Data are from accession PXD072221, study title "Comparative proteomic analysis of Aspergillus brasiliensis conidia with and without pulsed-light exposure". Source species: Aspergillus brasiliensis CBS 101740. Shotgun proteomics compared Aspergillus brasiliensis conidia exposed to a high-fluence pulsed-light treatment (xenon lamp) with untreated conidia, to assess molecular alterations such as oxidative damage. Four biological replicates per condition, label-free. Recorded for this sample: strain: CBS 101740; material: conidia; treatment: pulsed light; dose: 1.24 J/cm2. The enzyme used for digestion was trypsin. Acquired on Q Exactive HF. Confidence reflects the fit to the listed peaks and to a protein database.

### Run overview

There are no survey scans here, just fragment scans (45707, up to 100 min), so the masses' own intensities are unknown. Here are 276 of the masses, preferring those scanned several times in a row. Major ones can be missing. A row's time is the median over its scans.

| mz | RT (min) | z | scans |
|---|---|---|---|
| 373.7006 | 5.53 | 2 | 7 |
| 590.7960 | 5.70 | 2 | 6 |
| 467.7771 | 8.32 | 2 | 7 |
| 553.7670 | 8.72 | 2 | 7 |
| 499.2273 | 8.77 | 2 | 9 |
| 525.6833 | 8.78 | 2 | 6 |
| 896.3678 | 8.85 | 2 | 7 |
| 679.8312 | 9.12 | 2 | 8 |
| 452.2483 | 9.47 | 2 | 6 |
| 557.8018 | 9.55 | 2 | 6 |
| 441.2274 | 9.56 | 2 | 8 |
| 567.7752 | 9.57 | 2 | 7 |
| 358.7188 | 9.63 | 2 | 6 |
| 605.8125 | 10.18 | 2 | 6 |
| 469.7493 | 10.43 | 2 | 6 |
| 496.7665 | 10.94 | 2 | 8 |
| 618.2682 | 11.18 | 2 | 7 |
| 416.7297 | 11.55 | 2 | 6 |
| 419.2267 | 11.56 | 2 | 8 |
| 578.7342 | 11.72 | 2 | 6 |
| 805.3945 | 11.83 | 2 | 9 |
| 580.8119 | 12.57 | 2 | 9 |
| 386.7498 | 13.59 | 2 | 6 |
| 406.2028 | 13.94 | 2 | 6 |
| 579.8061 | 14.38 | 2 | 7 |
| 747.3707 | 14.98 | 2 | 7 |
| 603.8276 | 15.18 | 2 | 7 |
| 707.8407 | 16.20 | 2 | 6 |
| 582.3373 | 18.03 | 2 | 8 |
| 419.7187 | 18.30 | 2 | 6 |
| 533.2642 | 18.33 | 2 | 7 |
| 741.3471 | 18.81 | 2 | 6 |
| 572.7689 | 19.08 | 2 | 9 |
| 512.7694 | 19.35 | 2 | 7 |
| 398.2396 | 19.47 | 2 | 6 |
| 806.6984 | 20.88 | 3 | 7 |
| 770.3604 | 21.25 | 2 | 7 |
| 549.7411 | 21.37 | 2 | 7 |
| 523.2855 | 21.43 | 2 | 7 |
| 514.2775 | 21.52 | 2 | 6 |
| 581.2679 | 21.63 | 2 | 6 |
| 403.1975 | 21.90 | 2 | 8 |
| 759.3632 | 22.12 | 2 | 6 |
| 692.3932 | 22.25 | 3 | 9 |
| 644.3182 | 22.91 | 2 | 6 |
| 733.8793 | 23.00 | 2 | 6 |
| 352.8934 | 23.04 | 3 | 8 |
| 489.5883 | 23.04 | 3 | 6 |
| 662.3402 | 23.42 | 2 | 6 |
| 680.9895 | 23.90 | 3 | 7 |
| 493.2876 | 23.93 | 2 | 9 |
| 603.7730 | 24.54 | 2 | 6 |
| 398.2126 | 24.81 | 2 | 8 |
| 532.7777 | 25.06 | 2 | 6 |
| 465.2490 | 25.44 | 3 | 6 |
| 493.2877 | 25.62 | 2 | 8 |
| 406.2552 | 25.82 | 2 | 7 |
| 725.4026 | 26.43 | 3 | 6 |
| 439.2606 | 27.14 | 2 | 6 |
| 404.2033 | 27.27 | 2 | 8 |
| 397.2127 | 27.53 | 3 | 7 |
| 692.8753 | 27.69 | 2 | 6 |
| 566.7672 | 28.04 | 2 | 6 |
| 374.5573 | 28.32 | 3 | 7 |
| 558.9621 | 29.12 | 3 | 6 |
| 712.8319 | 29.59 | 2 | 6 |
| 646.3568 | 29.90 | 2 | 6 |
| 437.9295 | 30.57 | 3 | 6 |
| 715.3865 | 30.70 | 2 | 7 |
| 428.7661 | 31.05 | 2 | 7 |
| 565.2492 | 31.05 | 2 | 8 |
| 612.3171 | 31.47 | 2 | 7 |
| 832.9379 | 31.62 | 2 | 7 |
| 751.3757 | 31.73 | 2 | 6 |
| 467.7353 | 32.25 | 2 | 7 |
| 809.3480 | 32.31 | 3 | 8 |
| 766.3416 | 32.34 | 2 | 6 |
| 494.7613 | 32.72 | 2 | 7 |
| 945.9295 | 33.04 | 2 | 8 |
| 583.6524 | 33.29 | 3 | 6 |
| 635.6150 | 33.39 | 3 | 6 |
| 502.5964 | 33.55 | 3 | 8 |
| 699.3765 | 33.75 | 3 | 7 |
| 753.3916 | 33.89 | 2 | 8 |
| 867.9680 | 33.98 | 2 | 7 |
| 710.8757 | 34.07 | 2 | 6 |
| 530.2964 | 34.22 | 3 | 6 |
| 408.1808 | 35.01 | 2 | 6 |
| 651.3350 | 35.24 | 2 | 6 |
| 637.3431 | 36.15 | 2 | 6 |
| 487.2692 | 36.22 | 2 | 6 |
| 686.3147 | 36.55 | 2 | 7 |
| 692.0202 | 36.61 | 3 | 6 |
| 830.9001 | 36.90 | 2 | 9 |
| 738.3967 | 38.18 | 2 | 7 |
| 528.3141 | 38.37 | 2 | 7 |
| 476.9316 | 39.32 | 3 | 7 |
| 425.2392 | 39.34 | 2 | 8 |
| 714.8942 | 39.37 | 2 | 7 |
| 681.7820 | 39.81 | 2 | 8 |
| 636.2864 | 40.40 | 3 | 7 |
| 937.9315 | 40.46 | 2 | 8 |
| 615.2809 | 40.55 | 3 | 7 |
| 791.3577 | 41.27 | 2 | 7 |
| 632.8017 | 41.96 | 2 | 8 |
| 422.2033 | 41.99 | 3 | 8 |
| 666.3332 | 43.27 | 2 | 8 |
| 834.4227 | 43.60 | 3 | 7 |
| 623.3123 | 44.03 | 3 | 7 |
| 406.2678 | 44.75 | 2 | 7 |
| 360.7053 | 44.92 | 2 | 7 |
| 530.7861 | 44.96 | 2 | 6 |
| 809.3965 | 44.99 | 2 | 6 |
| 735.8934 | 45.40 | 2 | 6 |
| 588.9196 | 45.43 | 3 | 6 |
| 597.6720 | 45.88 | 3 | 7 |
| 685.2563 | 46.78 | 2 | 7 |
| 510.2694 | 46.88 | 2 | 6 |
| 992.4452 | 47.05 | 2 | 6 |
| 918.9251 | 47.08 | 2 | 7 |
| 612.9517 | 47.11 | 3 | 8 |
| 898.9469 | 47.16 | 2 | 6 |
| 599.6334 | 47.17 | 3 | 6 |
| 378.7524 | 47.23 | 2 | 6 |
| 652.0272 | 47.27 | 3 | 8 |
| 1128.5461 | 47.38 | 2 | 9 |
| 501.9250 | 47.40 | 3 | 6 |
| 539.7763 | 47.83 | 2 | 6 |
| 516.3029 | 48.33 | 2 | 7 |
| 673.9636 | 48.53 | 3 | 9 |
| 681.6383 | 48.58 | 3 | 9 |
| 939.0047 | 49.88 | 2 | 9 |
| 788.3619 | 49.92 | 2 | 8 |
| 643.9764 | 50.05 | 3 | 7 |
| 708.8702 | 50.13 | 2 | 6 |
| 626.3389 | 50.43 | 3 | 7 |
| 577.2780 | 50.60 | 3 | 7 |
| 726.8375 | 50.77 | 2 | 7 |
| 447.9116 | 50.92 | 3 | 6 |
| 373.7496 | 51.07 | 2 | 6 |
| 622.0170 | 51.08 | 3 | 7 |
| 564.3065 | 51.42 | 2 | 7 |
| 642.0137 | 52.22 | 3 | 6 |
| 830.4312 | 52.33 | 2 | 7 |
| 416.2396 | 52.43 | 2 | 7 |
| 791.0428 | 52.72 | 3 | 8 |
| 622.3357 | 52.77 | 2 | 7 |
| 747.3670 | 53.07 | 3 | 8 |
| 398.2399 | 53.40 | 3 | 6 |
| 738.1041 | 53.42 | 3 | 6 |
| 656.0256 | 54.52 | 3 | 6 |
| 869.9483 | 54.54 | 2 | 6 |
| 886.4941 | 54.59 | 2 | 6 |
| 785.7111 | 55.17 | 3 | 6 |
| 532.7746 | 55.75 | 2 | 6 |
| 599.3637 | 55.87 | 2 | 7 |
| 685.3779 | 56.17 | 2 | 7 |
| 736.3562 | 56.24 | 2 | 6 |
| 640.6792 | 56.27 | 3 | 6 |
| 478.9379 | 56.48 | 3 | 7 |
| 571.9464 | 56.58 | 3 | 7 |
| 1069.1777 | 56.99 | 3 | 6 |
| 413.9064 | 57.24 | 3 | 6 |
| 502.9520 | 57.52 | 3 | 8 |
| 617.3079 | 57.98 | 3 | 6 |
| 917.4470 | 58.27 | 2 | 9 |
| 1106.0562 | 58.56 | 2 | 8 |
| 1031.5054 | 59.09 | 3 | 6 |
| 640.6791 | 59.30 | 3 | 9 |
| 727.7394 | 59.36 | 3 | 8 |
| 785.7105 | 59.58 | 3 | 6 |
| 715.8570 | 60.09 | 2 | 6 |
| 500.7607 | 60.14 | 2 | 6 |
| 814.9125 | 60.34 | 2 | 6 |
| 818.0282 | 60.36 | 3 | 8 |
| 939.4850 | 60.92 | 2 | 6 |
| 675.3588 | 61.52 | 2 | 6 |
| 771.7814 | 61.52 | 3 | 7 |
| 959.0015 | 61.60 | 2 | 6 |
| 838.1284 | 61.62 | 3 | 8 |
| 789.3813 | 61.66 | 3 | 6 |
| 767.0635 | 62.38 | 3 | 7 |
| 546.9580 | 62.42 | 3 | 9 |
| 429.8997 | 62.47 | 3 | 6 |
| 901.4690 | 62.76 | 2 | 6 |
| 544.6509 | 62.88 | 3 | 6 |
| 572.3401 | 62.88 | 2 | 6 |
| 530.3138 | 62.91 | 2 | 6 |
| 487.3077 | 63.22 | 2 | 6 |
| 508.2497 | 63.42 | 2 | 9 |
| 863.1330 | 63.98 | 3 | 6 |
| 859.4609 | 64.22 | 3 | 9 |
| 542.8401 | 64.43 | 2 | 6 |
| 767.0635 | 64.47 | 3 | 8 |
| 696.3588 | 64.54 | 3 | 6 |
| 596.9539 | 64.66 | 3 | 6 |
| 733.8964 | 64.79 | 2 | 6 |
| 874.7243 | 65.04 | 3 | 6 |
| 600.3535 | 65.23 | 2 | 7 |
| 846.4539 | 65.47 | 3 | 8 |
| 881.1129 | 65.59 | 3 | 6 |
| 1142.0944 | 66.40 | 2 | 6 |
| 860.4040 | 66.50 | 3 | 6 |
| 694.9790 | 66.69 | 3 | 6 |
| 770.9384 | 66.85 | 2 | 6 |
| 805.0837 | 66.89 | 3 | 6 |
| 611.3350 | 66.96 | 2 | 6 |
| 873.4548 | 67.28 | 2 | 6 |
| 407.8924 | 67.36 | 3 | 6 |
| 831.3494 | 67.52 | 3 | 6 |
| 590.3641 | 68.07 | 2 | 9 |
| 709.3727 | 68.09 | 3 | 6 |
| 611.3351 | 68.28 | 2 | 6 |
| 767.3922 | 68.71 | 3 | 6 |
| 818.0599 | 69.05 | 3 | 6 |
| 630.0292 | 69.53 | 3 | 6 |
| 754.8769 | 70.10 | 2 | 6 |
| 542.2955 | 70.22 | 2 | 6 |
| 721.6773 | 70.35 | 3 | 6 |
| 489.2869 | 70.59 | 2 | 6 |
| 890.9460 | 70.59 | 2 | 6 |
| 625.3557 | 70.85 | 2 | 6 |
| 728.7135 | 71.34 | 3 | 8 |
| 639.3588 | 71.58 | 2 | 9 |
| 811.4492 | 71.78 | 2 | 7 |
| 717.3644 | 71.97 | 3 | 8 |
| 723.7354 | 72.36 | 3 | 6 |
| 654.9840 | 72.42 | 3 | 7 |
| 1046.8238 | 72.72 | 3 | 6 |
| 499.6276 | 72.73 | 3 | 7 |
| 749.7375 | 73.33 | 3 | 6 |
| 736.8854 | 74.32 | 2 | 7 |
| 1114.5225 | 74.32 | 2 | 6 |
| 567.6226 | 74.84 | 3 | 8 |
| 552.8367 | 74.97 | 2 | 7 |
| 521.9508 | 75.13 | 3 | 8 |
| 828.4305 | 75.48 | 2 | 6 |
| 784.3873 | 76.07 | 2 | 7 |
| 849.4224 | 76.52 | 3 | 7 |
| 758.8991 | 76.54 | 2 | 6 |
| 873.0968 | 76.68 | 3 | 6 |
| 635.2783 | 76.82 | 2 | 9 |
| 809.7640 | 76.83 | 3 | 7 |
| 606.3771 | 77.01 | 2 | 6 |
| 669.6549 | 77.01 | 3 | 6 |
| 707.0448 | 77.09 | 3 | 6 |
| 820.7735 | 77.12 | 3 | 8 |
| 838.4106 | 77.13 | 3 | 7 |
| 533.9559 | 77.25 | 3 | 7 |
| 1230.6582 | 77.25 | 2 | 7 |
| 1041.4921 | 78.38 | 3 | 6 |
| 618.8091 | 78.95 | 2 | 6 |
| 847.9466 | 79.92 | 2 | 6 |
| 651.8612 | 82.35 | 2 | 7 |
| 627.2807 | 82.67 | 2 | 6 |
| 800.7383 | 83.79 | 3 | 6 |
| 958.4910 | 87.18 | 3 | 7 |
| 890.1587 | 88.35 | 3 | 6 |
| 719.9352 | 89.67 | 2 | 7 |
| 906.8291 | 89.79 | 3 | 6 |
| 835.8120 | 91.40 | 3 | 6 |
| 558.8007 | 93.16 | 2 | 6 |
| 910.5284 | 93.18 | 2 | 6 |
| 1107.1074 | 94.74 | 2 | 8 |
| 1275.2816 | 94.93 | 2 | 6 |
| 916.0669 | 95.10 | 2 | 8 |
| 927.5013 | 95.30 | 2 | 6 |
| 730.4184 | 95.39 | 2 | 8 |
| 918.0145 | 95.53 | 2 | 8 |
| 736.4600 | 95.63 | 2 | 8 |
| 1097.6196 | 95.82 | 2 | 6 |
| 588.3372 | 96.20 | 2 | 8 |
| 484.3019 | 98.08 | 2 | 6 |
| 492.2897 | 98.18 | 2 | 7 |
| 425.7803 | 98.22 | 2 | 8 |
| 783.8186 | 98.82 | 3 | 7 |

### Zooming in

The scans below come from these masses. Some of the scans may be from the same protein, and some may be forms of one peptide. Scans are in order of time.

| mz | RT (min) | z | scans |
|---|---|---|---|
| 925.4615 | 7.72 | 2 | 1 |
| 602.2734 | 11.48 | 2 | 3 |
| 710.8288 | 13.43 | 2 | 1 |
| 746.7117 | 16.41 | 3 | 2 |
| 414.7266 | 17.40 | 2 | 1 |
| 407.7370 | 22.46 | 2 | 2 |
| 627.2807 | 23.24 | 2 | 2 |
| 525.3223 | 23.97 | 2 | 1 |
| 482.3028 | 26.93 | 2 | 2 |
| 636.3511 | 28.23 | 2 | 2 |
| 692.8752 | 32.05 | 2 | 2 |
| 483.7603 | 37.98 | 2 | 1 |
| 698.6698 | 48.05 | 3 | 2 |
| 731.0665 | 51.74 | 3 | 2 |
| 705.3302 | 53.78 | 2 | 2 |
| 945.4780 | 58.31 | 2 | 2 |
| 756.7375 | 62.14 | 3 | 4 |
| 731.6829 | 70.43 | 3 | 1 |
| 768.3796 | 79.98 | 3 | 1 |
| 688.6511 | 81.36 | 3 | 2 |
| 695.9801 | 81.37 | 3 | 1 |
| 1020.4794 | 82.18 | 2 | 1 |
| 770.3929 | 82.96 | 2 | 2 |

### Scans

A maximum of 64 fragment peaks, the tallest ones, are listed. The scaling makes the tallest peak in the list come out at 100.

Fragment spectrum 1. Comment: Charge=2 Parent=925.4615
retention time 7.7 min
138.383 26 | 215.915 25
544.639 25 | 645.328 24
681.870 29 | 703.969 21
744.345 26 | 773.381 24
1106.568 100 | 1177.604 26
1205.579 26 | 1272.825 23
Assignment: SADVN[Deamidated]GKAPVHQPTNSAR 90%
From: Band 7 domain-containing protein (ASPBRDRAFT_26418, A0A1L9UWD1)
Peak labels:
138.383 26 "?" | 215.915 25 "?"
544.639 25 "?" | 645.328 24 "y6"
681.870 29 "y13(2+)" | 703.969 21 "?"
744.345 26 "b8" | 773.381 24 "y7"
1106.568 100 "y10" | 1177.604 26 "y11"
1205.579 26 "b12" | 1272.825 23 "?"

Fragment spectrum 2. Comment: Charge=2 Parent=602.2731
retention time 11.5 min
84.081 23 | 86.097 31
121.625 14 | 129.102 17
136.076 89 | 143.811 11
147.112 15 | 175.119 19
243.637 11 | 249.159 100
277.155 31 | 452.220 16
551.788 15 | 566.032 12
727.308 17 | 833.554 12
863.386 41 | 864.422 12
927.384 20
Assignment: YLEAM[Oxidation]QSM[Oxidation]AK 90%
From: Band 7 domain-containing protein (ASPBRDRAFT_26418, A0A1L9UWD1)
Peak labels:
84.081 23 "imm K-NH3" | 86.097 31 "imm L/I"
121.625 14 "?" | 129.102 17 "y1-H2O"
136.076 89 "imm Y" | 143.811 11 "?"
147.112 15 "y1" | 175.119 19 "?"
243.637 11 "?" | 249.159 100 "a2"
277.155 31 "b2" | 452.220 16 "y4"
551.788 15 "?" | 566.032 12 "?"
727.308 17 "y6" | 833.554 12 "?"
863.386 41 "y8-CH4SO" | 864.422 12 "?"
927.384 20 "y8"

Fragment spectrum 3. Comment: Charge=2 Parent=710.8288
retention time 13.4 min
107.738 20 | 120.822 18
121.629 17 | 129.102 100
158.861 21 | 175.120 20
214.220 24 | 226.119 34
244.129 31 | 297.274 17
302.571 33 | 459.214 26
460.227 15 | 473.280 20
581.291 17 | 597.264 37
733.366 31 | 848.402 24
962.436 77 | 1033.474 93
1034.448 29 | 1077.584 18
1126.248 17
Assignment: no reliable match

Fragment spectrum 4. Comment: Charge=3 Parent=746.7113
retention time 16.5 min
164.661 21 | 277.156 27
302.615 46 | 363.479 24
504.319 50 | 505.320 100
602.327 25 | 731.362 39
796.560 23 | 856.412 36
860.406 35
Assignment: LYLHHTAVEEGKEEATPASR 90%
From: phosphatidylserine decarboxylase (ASPBRDRAFT_46668, A0A1L9U9U3)
Peak labels:
164.661 21 "?" | 277.156 27 "b2"
302.615 46 "?" | 363.479 24 "?"
504.319 50 "?" | 505.320 100 "?"
602.327 25 "y6" | 731.362 39 "y7"
796.560 23 "?" | 856.412 36 "y16(2+)"
860.406 35 "y8"

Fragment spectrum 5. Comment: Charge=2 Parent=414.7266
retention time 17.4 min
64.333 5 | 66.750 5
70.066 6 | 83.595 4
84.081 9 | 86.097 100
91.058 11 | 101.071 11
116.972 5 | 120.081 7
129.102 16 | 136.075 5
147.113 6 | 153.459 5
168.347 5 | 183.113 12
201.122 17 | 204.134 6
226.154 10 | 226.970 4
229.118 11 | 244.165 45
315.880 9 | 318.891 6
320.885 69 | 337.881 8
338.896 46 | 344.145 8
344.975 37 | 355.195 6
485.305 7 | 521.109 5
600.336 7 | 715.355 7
Assignment: LDDLQPK 99%
From: Band 7 domain-containing protein (ASPBRDRAFT_26418, A0A1L9UWD1)
Peak labels:
64.333 5 "?" | 66.750 5 "?"
70.066 6 "imm P" | 83.595 4 "?"
84.081 9 "imm K-NH3" | 86.097 100 "imm L/I"
91.058 11 "?" | 101.071 11 "imm Q"
116.972 5 "?" | 120.081 7 "?"
129.102 16 "y1-H2O" | 136.075 5 "?"
147.113 6 "y1" | 153.459 5 "?"
168.347 5 "?" | 183.113 12 "?"
201.122 17 "a2" | 204.134 6 "?"
226.154 10 "y2-H2O" | 226.970 4 "?"
229.118 11 "b2" | 244.165 45 "y2"
315.880 9 "?" | 318.891 6 "?"
320.885 69 "?" | 337.881 8 "?"
338.896 46 "?" | 344.145 8 "b3"
344.975 37 "?" | 355.195 6 "y3-NH3"
485.305 7 "y4" | 521.109 5 "?"
600.336 7 "y5" | 715.355 7 "y6"

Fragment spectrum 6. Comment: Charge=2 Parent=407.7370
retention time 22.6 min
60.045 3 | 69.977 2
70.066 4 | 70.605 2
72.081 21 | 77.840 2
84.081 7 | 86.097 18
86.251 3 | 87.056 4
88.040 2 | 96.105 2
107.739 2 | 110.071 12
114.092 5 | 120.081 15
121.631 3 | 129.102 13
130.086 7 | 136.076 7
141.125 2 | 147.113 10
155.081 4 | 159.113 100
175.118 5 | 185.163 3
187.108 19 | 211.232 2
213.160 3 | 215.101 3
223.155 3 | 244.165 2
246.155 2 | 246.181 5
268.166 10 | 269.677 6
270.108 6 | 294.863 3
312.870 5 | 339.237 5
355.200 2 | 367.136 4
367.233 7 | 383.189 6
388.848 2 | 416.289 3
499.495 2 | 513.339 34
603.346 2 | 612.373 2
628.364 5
Assignment: SVDPGLVK 99%
From: Band 7 domain-containing protein (ASPBRDRAFT_26418, A0A1L9UWD1)
Peak labels:
60.045 3 "a1" | 69.977 2 "?"
70.066 4 "imm P" | 70.605 2 "?"
72.081 21 "imm V" | 77.840 2 "?"
84.081 7 "imm K-NH3" | 86.097 18 "imm L/I"
86.251 3 "?" | 87.056 4 "?"
88.040 2 "imm D" | 96.105 2 "?"
107.739 2 "?" | 110.071 12 "?"
114.092 5 "?" | 120.081 15 "?"
121.631 3 "?" | 129.102 13 "y1-H2O"
130.086 7 "y1-NH3" | 136.076 7 "?"
141.125 2 "?" | 147.113 10 "y1"
155.081 4 "int(PG)" | 159.113 100 "a2"
175.118 5 "?" | 185.163 3 "int(LV-CO)"
187.108 19 "b2" | 211.232 2 "?"
213.160 3 "int(LV)" | 215.101 3 "int(VD)"
223.155 3 "?" | 244.165 2 "?"
246.155 2 "?" | 246.181 5 "y2"
268.166 10 "int(PGL)" | 269.677 6 "?"
270.108 6 "int(DPG)" | 294.863 3 "?"
312.870 5 "?" | 339.237 5 "?"
355.200 2 "?" | 367.136 4 "?"
367.233 7 "int(PGLV)" | 383.189 6 "int(DPGL)"
388.848 2 "?" | 416.289 3 "y4"
499.495 2 "?" | 513.339 34 "y5"
603.346 2 "?" | 612.373 2 "?"
628.364 5 "y6"

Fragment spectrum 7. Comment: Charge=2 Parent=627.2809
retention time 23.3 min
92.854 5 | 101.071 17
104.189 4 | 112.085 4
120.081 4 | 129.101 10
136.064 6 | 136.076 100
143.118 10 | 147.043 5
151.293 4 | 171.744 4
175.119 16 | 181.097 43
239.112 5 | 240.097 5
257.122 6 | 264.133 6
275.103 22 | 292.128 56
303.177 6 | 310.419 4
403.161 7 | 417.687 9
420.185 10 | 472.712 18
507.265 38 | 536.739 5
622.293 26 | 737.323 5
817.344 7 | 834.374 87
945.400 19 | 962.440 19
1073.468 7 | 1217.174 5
Assignment: YQQPDDGFQR 99%
From: Band 7 domain-containing protein (ASPBRDRAFT_26418, A0A1L9UWD1)
Peak labels:
92.854 5 "?" | 101.071 17 "imm Q"
104.189 4 "?" | 112.085 4 "imm R-NH3"
120.081 4 "imm F" | 129.101 10 "?"
136.064 6 "?" | 136.076 100 "imm Y"
143.118 10 "?" | 147.043 5 "?"
151.293 4 "?" | 171.744 4 "?"
175.119 16 "y1" | 181.097 43 "?"
239.112 5 "?" | 240.097 5 "?"
257.122 6 "int(QQ)" | 264.133 6 "a2"
275.103 22 "b2-NH3" | 292.128 56 "b2"
303.177 6 "y2" | 310.419 4 "?"
403.161 7 "b3-NH3" | 417.687 9 "y7(2+)"
420.185 10 "b3" | 472.712 18 "y8-H2O(2+)"
507.265 38 "y4" | 536.739 5 "y9-H2O(2+)"
622.293 26 "y5" | 737.323 5 "y6"
817.344 7 "y7-NH3" | 834.374 87 "y7"
945.400 19 "y8-NH3" | 962.440 19 "y8"
1073.468 7 "y9-NH3" | 1217.174 5 "?"

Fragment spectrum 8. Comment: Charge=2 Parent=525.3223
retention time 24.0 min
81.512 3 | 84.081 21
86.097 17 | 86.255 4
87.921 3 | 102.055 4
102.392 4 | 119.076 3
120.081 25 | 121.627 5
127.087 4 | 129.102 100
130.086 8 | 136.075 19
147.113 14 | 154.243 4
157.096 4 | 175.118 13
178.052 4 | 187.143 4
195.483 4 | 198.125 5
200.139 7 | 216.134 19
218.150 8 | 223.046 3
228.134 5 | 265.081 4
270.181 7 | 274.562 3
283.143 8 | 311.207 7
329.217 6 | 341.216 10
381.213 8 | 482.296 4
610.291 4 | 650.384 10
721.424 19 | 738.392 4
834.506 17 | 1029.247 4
Assignment: SKLAGVLYAK 99%
From: Retinol dehydrogenase 12 (ASPBRDRAFT_162852, A0A1L9U648)
Peak labels:
81.512 3 "?" | 84.081 21 "imm K-NH3"
86.097 17 "imm L/I" | 86.255 4 "?"
87.921 3 "?" | 102.055 4 "?"
102.392 4 "?" | 119.076 3 "?"
120.081 25 "?" | 121.627 5 "?"
127.087 4 "?" | 129.102 100 "y1-H2O"
130.086 8 "y1-NH3" | 136.075 19 "imm Y"
147.113 14 "y1" | 154.243 4 "?"
157.096 4 "?" | 175.118 13 "?"
178.052 4 "?" | 187.143 4 "?"
195.483 4 "?" | 198.125 5 "b2-H2O"
200.139 7 "y2-H2O" | 216.134 19 "b2"
218.150 8 "y2" | 223.046 3 "?"
228.134 5 "int(AGV)" | 265.081 4 "?"
270.181 7 "int(GVL)" | 274.562 3 "?"
283.143 8 "?" | 311.207 7 "b3-H2O"
329.217 6 "b3" | 341.216 10 "int(LAGV)"
381.213 8 "y3" | 482.296 4 "?"
610.291 4 "?" | 650.384 10 "y6"
721.424 19 "y7" | 738.392 4 "?"
834.506 17 "y8" | 1029.247 4 "?"

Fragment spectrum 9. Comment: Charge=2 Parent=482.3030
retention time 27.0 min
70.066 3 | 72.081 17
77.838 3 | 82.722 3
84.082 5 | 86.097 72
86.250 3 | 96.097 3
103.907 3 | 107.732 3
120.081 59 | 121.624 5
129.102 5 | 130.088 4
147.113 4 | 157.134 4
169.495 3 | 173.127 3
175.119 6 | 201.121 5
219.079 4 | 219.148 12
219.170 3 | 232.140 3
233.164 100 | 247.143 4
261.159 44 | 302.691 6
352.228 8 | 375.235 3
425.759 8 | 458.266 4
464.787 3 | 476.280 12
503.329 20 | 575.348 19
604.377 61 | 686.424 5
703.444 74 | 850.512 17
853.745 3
Assignment: LFVTSLRK 99%
From: Retinol dehydrogenase 12 (ASPBRDRAFT_162852, A0A1L9U648)
Peak labels:
70.066 3 "?" | 72.081 17 "imm V"
77.838 3 "?" | 82.722 3 "?"
84.082 5 "imm K-NH3" | 86.097 72 "imm L/I"
86.250 3 "?" | 96.097 3 "?"
103.907 3 "?" | 107.732 3 "?"
120.081 59 "imm F" | 121.624 5 "?"
129.102 5 "y1-H2O" | 130.088 4 "y1-NH3"
147.113 4 "y1" | 157.134 4 "?"
169.495 3 "?" | 173.127 3 "int(VT-CO)"
175.119 6 "?" | 201.121 5 "int(VT)"
219.079 4 "?" | 219.148 12 "int(FV-CO)"
219.170 3 "?" | 232.140 3 "?"
233.164 100 "a2" | 247.143 4 "int(FV)"
261.159 44 "b2" | 302.691 6 "y5(2+)"
352.228 8 "y6(2+)" | 375.235 3 "?"
425.759 8 "y7(2+)" | 458.266 4 "?"
464.787 3 "?" | 476.280 12 "?"
503.329 20 "y4" | 575.348 19 "?"
604.377 61 "y5" | 686.424 5 "y6-NH3"
703.444 74 "y6" | 850.512 17 "y7"
853.745 3 "?"

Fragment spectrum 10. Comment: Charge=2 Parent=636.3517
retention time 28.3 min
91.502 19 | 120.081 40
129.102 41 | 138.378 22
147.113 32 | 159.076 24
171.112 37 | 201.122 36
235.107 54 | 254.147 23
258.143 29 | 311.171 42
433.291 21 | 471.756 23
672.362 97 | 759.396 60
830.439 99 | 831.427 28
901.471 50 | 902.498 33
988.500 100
Assignment: LGISAASPSNQVK 99%
From: MHD domain-containing protein (ASPBRDRAFT_53717, A0A1L9UPM9)
Peak labels:
91.502 19 "?" | 120.081 40 "?"
129.102 41 "y1-H2O" | 138.378 22 "?"
147.113 32 "y1" | 159.076 24 "int(SA)"
171.112 37 "b2" | 201.122 36 "int(IS)"
235.107 54 "?" | 254.147 23 "?"
258.143 29 "int(GIS)" | 311.171 42 "?"
433.291 21 "?" | 471.756 23 "?"
672.362 97 "y6" | 759.396 60 "y7"
830.439 99 "y8" | 831.427 28 "?"
901.471 50 "y9" | 902.498 33 "?"
988.500 100 "y10"

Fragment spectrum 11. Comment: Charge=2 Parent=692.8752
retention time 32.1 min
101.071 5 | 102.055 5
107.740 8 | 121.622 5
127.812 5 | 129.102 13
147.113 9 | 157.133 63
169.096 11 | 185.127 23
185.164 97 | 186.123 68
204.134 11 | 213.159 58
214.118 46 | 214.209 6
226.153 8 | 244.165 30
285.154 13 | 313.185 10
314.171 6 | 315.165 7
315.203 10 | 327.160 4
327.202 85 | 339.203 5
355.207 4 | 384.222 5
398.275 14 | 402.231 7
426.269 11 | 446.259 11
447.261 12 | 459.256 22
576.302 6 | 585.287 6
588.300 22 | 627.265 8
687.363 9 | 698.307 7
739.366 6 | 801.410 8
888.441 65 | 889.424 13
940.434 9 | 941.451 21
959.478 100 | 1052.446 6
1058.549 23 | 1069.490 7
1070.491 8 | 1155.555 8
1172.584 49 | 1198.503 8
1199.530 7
Assignment: IVNVASNVEGSAPK 99%
From: Retinol dehydrogenase 12 (ASPBRDRAFT_162852, A0A1L9U648)
Peak labels:
101.071 5 "?" | 102.055 5 "imm E"
107.740 8 "?" | 121.622 5 "?"
127.812 5 "?" | 129.102 13 "y1-H2O"
147.113 9 "y1" | 157.133 63 "?"
169.096 11 "int(AP)" | 185.127 23 "?"
185.164 97 "a2" | 186.123 68 "int(VN-CO)"
204.134 11 "?" | 213.159 58 "b2"
214.118 46 "int(VN)" | 214.209 6 "?"
226.153 8 "y2-H2O" | 244.165 30 "y2"
285.154 13 "int(NVA)" | 313.185 10 "int(VNV)"
314.171 6 "?" | 315.165 7 "?"
315.203 10 "y3" | 327.160 4 "?"
327.202 85 "b3" | 339.203 5 "?"
355.207 4 "?" | 384.222 5 "y4-H2O"
398.275 14 "a4" | 402.231 7 "y4"
426.269 11 "b4" | 446.259 11 "?"
447.261 12 "?" | 459.256 22 "y5"
576.302 6 "?" | 585.287 6 "?"
588.300 22 "y6" | 627.265 8 "?"
687.363 9 "y7" | 698.307 7 "?"
739.366 6 "?" | 801.410 8 "y8"
888.441 65 "y9" | 889.424 13 "?"
940.434 9 "?" | 941.451 21 "?"
959.478 100 "y10" | 1052.446 6 "?"
1058.549 23 "y11" | 1069.490 7 "?"
1070.491 8 "?" | 1155.555 8 "y12-NH3"
1172.584 49 "y12" | 1198.503 8 "?"
1199.530 7 "?"

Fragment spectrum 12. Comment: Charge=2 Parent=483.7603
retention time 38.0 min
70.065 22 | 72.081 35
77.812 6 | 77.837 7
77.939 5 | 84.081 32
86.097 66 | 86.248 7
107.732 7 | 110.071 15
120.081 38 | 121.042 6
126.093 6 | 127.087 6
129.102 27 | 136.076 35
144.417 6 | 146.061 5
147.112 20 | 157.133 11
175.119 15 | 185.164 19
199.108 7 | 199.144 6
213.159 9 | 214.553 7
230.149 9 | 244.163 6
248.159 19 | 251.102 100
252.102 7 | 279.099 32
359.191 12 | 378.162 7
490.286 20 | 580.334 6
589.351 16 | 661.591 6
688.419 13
Assignment: DYVVIETK 99%
From: phosphatidylserine decarboxylase (ASPBRDRAFT_46668, A0A1L9U9U3)
Peak labels:
70.065 22 "?" | 72.081 35 "imm V"
77.812 6 "?" | 77.837 7 "?"
77.939 5 "?" | 84.081 32 "imm K-NH3"
86.097 66 "imm L/I" | 86.248 7 "?"
107.732 7 "?" | 110.071 15 "?"
120.081 38 "?" | 121.042 6 "?"
126.093 6 "?" | 127.087 6 "?"
129.102 27 "y1-H2O" | 136.076 35 "imm Y"
144.417 6 "?" | 146.061 5 "?"
147.112 20 "y1" | 157.133 11 "?"
175.119 15 "?" | 185.164 19 "int(VI-CO)"
199.108 7 "?" | 199.144 6 "int(VV)"
213.159 9 "int(VI)" | 214.553 7 "?"
230.149 9 "y2-H2O" | 244.163 6 "?"
248.159 19 "y2" | 251.102 100 "a2"
252.102 7 "?" | 279.099 32 "b2"
359.191 12 "y3-H2O" | 378.162 7 "b3"
490.286 20 "y4" | 580.334 6 "?"
589.351 16 "y5" | 661.591 6 "?"
688.419 13 "y6"

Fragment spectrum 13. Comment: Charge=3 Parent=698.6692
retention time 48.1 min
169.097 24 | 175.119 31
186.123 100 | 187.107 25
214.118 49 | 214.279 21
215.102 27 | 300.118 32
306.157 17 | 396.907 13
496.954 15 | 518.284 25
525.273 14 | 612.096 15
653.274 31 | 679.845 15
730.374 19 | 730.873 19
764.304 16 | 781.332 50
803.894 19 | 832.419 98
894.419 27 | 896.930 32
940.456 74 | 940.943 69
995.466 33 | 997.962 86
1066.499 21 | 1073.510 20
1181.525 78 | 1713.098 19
Assignment: VDSEGFTERPETIDEITR 99%
From: MHD domain-containing protein (ASPBRDRAFT_53717, A0A1L9UPM9)
Peak labels:
169.097 24 "?" | 175.119 31 "y1"
186.123 100 "y3-H2O(2+)" | 187.107 25 "a2"
214.118 49 "?" | 214.279 21 "?"
215.102 27 "b2" | 300.118 32 "?"
306.157 17 "?" | 396.907 13 "?"
496.954 15 "?" | 518.284 25 "y4"
525.273 14 "?" | 612.096 15 "?"
653.274 31 "?" | 679.845 15 "y11(2+)"
730.374 19 "y12(2+)" | 730.873 19 "y12(2+) 13C"
764.304 16 "?" | 781.332 50 "?"
803.894 19 "y13(2+)" | 832.419 98 "y14(2+)"
894.419 27 "?" | 896.930 32 "y15(2+)"
940.456 74 "y16(2+)" | 940.943 69 "?"
995.466 33 "?" | 997.962 86 "y17(2+)"
1066.499 21 "?" | 1073.510 20 "?"
1181.525 78 "?" | 1713.098 19 "?"
Probably co-isolated: NVDATIQSMEMR/2 at m/z 697.82, with 214.118: b2 | 306.157: y2 | 653.274: y5 | 781.332: y6 | 995.466: y8 | 1066.499: y9 | 1181.525: y10

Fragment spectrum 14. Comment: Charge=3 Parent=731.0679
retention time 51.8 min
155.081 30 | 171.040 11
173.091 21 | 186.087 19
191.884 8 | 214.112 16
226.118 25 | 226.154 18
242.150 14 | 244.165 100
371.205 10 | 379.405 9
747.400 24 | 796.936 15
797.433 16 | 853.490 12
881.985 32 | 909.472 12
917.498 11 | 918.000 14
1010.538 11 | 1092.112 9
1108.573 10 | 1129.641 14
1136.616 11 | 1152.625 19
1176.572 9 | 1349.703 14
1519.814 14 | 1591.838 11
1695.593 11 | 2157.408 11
Assignment: ATANAGLVNVQPARLDDLQPK 99%
From: Band 7 domain-containing protein (ASPBRDRAFT_26418, A0A1L9UWD1)
Peak labels:
155.081 30 "b2-H2O" | 171.040 11 "?"
173.091 21 "b2" | 186.087 19 "int(AN)"
191.884 8 "?" | 214.112 16 "?"
226.118 25 "b3-H2O" | 226.154 18 "y2-H2O"
242.150 14 "int(LQ)" | 244.165 100 "y2"
371.205 10 "?" | 379.405 9 "?"
747.400 24 "y13(2+)" | 796.936 15 "y14(2+)"
797.433 16 "y14(2+) 13C" | 853.490 12 "y15(2+)"
881.985 32 "y16(2+)" | 909.472 12 "?"
917.498 11 "y17(2+)" | 918.000 14 "y17(2+) 13C"
1010.538 11 "?" | 1092.112 9 "?"
1108.573 10 "?" | 1129.641 14 "?"
1136.616 11 "b12" | 1152.625 19 "y10"
1176.572 9 "?" | 1349.703 14 "?"
1519.814 14 "?" | 1591.838 11 "b16"
1695.593 11 "?" | 2157.408 11 "?"

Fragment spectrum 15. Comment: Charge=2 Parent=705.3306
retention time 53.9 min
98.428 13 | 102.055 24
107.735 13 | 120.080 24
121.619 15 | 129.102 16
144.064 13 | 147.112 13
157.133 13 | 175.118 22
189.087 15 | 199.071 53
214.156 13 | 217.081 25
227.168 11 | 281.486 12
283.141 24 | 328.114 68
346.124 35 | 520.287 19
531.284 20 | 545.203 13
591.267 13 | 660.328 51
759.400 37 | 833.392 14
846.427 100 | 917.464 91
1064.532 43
Assignment: DTEFASVEELNR 99%
From: Retinol dehydrogenase 12 (ASPBRDRAFT_162852, A0A1L9U648)
Peak labels:
98.428 13 "?" | 102.055 24 "imm E"
107.735 13 "?" | 120.080 24 "imm F"
121.619 15 "?" | 129.102 16 "?"
144.064 13 "?" | 147.112 13 "?"
157.133 13 "?" | 175.118 22 "y1"
189.087 15 "a2" | 199.071 53 "b2-H2O"
214.156 13 "?" | 217.081 25 "b2"
227.168 11 "?" | 281.486 12 "?"
283.141 24 "?" | 328.114 68 "b3-H2O"
346.124 35 "b3" | 520.287 19 "?"
531.284 20 "y4" | 545.203 13 "?"
591.267 13 "?" | 660.328 51 "y5"
759.400 37 "y6" | 833.392 14 "?"
846.427 100 "y7" | 917.464 91 "y8"
1064.532 43 "y9"

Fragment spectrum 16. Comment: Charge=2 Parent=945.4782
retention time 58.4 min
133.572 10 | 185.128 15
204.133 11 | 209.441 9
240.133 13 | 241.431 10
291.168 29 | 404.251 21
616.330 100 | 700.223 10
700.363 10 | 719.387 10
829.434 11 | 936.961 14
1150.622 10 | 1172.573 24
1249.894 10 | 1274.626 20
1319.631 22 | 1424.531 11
Assignment: LAEQKFDLDDVPDLSGK 90%
From: Retinol dehydrogenase 12 (ASPBRDRAFT_162852, A0A1L9U648)
Peak labels:
133.572 10 "?" | 185.128 15 "b2"
204.133 11 "y2" | 209.441 9 "?"
240.133 13 "?" | 241.431 10 "?"
291.168 29 "y3" | 404.251 21 "y4"
616.330 100 "y6" | 700.223 10 "?"
700.363 10 "b6-NH3" | 719.387 10 "?"
829.434 11 "?" | 936.961 14 "prec-NH3(2+)"
1150.622 10 "?" | 1172.573 24 "?"
1249.894 10 "?" | 1274.626 20 "b11"
1319.631 22 "?" | 1424.531 11 "?"

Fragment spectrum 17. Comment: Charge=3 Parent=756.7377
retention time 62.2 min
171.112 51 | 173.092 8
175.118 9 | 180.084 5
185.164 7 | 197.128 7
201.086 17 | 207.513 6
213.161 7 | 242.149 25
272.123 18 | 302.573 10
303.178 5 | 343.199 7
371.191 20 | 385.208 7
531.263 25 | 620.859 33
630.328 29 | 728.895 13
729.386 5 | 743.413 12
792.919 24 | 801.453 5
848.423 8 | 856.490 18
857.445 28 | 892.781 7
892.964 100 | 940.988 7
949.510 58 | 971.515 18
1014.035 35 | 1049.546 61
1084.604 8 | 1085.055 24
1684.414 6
Assignment: VAAEIAEQTDRIDILVNNAGR 99%
From: Retinol dehydrogenase 12 (ASPBRDRAFT_162852, A0A1L9U648)
Peak labels:
171.112 51 "b2" | 173.092 8 "int(AE-CO)"
175.118 9 "y1" | 180.084 5 "?"
185.164 7 "int(LV-CO)" | 197.128 7 "?"
201.086 17 "int(AE)" | 207.513 6 "?"
213.161 7 "int(LV)" | 242.149 25 "b3"
272.123 18 "int(AAE)" | 302.573 10 "?"
303.178 5 "y3" | 343.199 7 "a4"
371.191 20 "b4" | 385.208 7 "int(AAEI)"
531.263 25 "y5" | 620.859 33 "y11(2+)"
630.328 29 "y6" | 728.895 13 "y13(2+)"
729.386 5 "?" | 743.413 12 "y7"
792.919 24 "y14(2+)" | 801.453 5 "?"
848.423 8 "?" | 856.490 18 "y8"
857.445 28 "y15(2+)" | 892.781 7 "?"
892.964 100 "y16(2+)" | 940.988 7 "y17-NH3(2+)"
949.510 58 "y17(2+)" | 971.515 18 "y9"
1014.035 35 "y18(2+)" | 1049.546 61 "y19(2+)"
1084.604 8 "y10" | 1085.055 24 "y20(2+)"
1684.414 6 "?"

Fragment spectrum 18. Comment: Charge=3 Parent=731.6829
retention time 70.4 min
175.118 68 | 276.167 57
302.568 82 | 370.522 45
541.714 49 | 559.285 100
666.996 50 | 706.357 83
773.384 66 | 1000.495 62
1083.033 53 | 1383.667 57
Assignment: KEVADDAISAVEEEFGPETR at M+1 90%
From: Retinol dehydrogenase 12 (ASPBRDRAFT_162852, A0A1L9U648)
Peak labels:
175.118 68 "y1" | 276.167 57 "y2"
302.568 82 "?" | 370.522 45 "?"
541.714 49 "?" | 559.285 100 "y5"
666.996 50 "?" | 706.357 83 "y6"
773.384 66 "?" | 1000.495 62 "b10"
1083.033 53 "?" | 1383.667 57 "?"

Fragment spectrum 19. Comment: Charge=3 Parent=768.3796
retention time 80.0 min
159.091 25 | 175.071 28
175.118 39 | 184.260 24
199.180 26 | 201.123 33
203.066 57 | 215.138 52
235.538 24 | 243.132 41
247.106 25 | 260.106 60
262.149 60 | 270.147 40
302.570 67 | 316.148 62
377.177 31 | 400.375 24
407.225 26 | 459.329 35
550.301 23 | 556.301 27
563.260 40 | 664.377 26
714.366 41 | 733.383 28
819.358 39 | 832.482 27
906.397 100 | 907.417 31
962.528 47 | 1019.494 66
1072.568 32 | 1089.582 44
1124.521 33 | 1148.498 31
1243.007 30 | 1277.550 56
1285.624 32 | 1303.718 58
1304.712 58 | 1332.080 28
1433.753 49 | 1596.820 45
Assignment: GADKLASAVAAAEEISQQWDSR 90%
From: MHD domain-containing protein (ASPBRDRAFT_53717, A0A1L9UPM9)
Peak labels:
159.091 25 "imm W" | 175.071 28 "?"
175.118 39 "y1" | 184.260 24 "?"
199.180 26 "?" | 201.123 33 "?"
203.066 57 "?" | 215.138 52 "?"
235.538 24 "?" | 243.132 41 "?"
247.106 25 "?" | 260.106 60 "?"
262.149 60 "y2" | 270.147 40 "b6-NH3(2+)"
302.570 67 "?" | 316.148 62 "?"
377.177 31 "y3" | 400.375 24 "?"
407.225 26 "b9(2+)" | 459.329 35 "?"
550.301 23 "?" | 556.301 27 "b6"
563.260 40 "y4" | 664.377 26 "?"
714.366 41 "b8" | 733.383 28 "?"
819.358 39 "y6" | 832.482 27 "?"
906.397 100 "y7" | 907.417 31 "?"
962.528 47 "?" | 1019.494 66 "y8"
1072.568 32 "?" | 1089.582 44 "?"
1124.521 33 "?" | 1148.498 31 "?"
1243.007 30 "?" | 1277.550 56 "y10"
1285.624 32 "?" | 1303.718 58 "?"
1304.712 58 "?" | 1332.080 28 "?"
1433.753 49 "?" | 1596.820 45 "?"

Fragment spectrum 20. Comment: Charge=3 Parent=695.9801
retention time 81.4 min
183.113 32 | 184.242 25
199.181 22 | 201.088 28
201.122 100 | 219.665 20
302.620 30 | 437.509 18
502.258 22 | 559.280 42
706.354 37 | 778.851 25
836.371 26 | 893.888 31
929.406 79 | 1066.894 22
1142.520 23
Assignment: EVADDAISAVEEEFGPETR plus a sodium ion in place of a proton (+21.982 Da), site not determined 40%; something unlisted 60%
From: Retinol dehydrogenase 12 (ASPBRDRAFT_162852, A0A1L9U648), if the peptide is right
Peak labels:
183.113 32 "?" | 184.242 25 "?"
199.181 22 "?" | 201.088 28 "?"
201.122 100 "a2" | 219.665 20 "?"
302.620 30 "?" | 437.509 18 "?"
502.258 22 "y4" | 559.280 42 "y5"
706.354 37 "y6" | 778.851 25 "y14(2+)"
836.371 26 "y15(2+)" | 893.888 31 "y16(2+)"
929.406 79 "y17(2+)" | 1066.894 22 "?"
1142.520 23 "?"

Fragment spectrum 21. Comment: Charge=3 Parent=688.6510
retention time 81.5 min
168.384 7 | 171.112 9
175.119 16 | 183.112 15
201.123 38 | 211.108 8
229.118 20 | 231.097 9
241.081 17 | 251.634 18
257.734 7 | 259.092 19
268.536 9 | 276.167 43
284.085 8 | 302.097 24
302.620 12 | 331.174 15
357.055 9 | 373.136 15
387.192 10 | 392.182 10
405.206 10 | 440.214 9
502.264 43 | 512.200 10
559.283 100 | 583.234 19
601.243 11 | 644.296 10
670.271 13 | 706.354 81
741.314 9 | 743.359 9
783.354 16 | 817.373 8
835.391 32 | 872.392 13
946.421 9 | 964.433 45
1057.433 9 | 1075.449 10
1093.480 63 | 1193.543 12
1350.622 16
Assignment: EVADDAISAVEEEFGPETR 99%
From: Retinol dehydrogenase 12 (ASPBRDRAFT_162852, A0A1L9U648)
Peak labels:
168.384 7 "?" | 171.112 9 "int(VA)"
175.119 16 "y1" | 183.112 15 "?"
201.123 38 "a2" | 211.108 8 "b2-H2O"
229.118 20 "b2" | 231.097 9 "int(ET)"
241.081 17 "int(EE-H2O)" | 251.634 18 "y4(2+)"
257.734 7 "?" | 259.092 19 "int(EE)"
268.536 9 "?" | 276.167 43 "y2"
284.085 8 "?" | 302.097 24 "int(ADD)"
302.620 12 "?" | 331.174 15 "?"
357.055 9 "?" | 373.136 15 "int(ADDA)"
387.192 10 "y3-H2O" | 392.182 10 "?"
405.206 10 "y3" | 440.214 9 "?"
502.264 43 "y4" | 512.200 10 "b5-H2O"
559.283 100 "y5" | 583.234 19 "b6-H2O"
601.243 11 "b6" | 644.296 10 "?"
670.271 13 "?" | 706.354 81 "y6"
741.314 9 "?" | 743.359 9 "?"
783.354 16 "b8-H2O" | 817.373 8 "y7-H2O"
835.391 32 "y7" | 872.392 13 "b9"
946.421 9 "y8-H2O" | 964.433 45 "y8"
1057.433 9 "?" | 1075.449 10 "y9-H2O"
1093.480 63 "y9" | 1193.543 12 "?"
1350.622 16 "y12"

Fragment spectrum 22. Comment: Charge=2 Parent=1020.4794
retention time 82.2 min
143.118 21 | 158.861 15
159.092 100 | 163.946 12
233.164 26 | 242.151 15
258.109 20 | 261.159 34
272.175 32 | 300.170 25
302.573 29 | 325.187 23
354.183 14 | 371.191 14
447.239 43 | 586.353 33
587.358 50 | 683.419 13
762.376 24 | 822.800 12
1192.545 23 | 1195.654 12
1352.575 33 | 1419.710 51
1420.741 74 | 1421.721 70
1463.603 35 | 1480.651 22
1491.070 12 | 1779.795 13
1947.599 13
Assignment: FIWIQC[Carbamidomethyl]DLSDWEQTAK 90%
From: Retinol dehydrogenase 12 (ASPBRDRAFT_162852, A0A1L9U648)
Peak labels:
143.118 21 "?" | 158.861 15 "?"
159.092 100 "imm W" | 163.946 12 "?"
233.164 26 "a2" | 242.151 15 "?"
258.109 20 "?" | 261.159 34 "b2"
272.175 32 "?" | 300.170 25 "?"
302.573 29 "?" | 325.187 23 "?"
354.183 14 "?" | 371.191 14 "?"
447.239 43 "b3" | 586.353 33 "?"
587.358 50 "?" | 683.419 13 "?"
762.376 24 "y6" | 822.800 12 "?"
1192.545 23 "y10" | 1195.654 12 "?"
1352.575 33 "y11" | 1419.710 51 "?"
1420.741 74 "?" | 1421.721 70 "?"
1463.603 35 "y12-NH3" | 1480.651 22 "?"
1491.070 12 "?" | 1779.795 13 "y14"
1947.599 13 "?"

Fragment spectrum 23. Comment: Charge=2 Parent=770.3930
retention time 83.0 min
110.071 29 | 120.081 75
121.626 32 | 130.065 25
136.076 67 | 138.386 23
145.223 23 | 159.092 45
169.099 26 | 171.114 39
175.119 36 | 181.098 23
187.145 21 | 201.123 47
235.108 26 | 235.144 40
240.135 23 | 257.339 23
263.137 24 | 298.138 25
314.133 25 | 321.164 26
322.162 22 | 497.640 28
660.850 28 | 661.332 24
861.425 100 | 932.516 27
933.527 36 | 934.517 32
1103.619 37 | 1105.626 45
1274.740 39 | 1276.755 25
Assignment: no confident match

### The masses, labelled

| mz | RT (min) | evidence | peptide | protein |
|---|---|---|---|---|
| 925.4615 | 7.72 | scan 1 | SADVN[Deamidated]GKAPVHQPTNSAR | Band 7 domain-containing protein (A0A1L9UWD1) |
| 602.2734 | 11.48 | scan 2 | YLEAM[Oxidation]QSM[Oxidation]AK | Band 7 domain-containing protein (A0A1L9UWD1) |
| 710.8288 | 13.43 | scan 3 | unassigned | - |
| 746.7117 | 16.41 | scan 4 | LYLHHTAVEEGKEEATPASR | phosphatidylserine decarboxylase (A0A1L9U9U3) |
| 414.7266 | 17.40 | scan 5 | LDDLQPK | Band 7 domain-containing protein (A0A1L9UWD1) |
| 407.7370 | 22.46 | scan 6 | SVDPGLVK | Band 7 domain-containing protein (A0A1L9UWD1) |
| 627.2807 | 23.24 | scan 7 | YQQPDDGFQR | Band 7 domain-containing protein (A0A1L9UWD1) |
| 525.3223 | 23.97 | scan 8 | SKLAGVLYAK | Retinol dehydrogenase 12 (A0A1L9U648) |
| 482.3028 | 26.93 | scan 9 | LFVTSLRK | Retinol dehydrogenase 12 (A0A1L9U648) |
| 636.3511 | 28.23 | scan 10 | LGISAASPSNQVK | MHD domain-containing protein (A0A1L9UPM9) |
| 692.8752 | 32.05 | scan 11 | IVNVASNVEGSAPK | Retinol dehydrogenase 12 (A0A1L9U648) |
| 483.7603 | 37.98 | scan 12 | DYVVIETK | phosphatidylserine decarboxylase (A0A1L9U9U3) |
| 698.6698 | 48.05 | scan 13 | VDSEGFTERPETIDEITR | MHD domain-containing protein (A0A1L9UPM9) |
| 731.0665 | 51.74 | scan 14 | ATANAGLVNVQPARLDDLQPK | Band 7 domain-containing protein (A0A1L9UWD1) |
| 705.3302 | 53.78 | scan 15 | DTEFASVEELNR | Retinol dehydrogenase 12 (A0A1L9U648) |
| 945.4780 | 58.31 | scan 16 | LAEQKFDLDDVPDLSGK | Retinol dehydrogenase 12 (A0A1L9U648) |
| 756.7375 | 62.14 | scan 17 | VAAEIAEQTDRIDILVNNAGR | Retinol dehydrogenase 12 (A0A1L9U648) |
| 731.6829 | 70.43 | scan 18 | KEVADDAISAVEEEFGPETR at M+1 | Retinol dehydrogenase 12 (A0A1L9U648) |
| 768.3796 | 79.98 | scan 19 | GADKLASAVAAAEEISQQWDSR | MHD domain-containing protein (A0A1L9UPM9) |
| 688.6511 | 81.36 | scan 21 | EVADDAISAVEEEFGPETR | Retinol dehydrogenase 12 (A0A1L9U648) |
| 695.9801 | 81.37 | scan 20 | EVADDAISAVEEEFGPETR plus a sodium ion in place of a proton (+21.982 Da), site not determined (only a guess) | Retinol dehydrogenase 12 (A0A1L9U648), if the peptide is right |
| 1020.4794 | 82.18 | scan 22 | FIWIQC[Carbamidomethyl]DLSDWEQTAK | Retinol dehydrogenase 12 (A0A1L9U648) |
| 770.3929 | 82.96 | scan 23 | unassigned | - |

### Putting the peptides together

- Scans 1, 2, 5, 6, 7 and 14: 6 peptides of Band 7 domain-containing protein (ASPBRDRAFT_26418, A0A1L9UWD1). These scans cover residues 6-44, 109-116, 284-293 and 326-335 of its 345 residues.
- Scans 4 and 12: 2 peptides of phosphatidylserine decarboxylase (ASPBRDRAFT_46668, A0A1L9U9U3). These scans cover residues 70-89 and 240-247 of its 339 residues.
- Scans 8, 9, 11, 15, 16, 17, 18, 21 and 22: 9 peptides of Retinol dehydrogenase 12 (ASPBRDRAFT_162852, A0A1L9U648). These scans cover residues 19-35, 62-88, 91-127, 174-199 and 210-219 of its 342 residues. Scan 20 may belong here too.
- Scans 10, 13 and 19: 3 peptides of MHD domain-containing protein (ASPBRDRAFT_53717, A0A1L9UPM9). These scans cover residues 151-172, 416-433 and 808-820 of its 860 residues.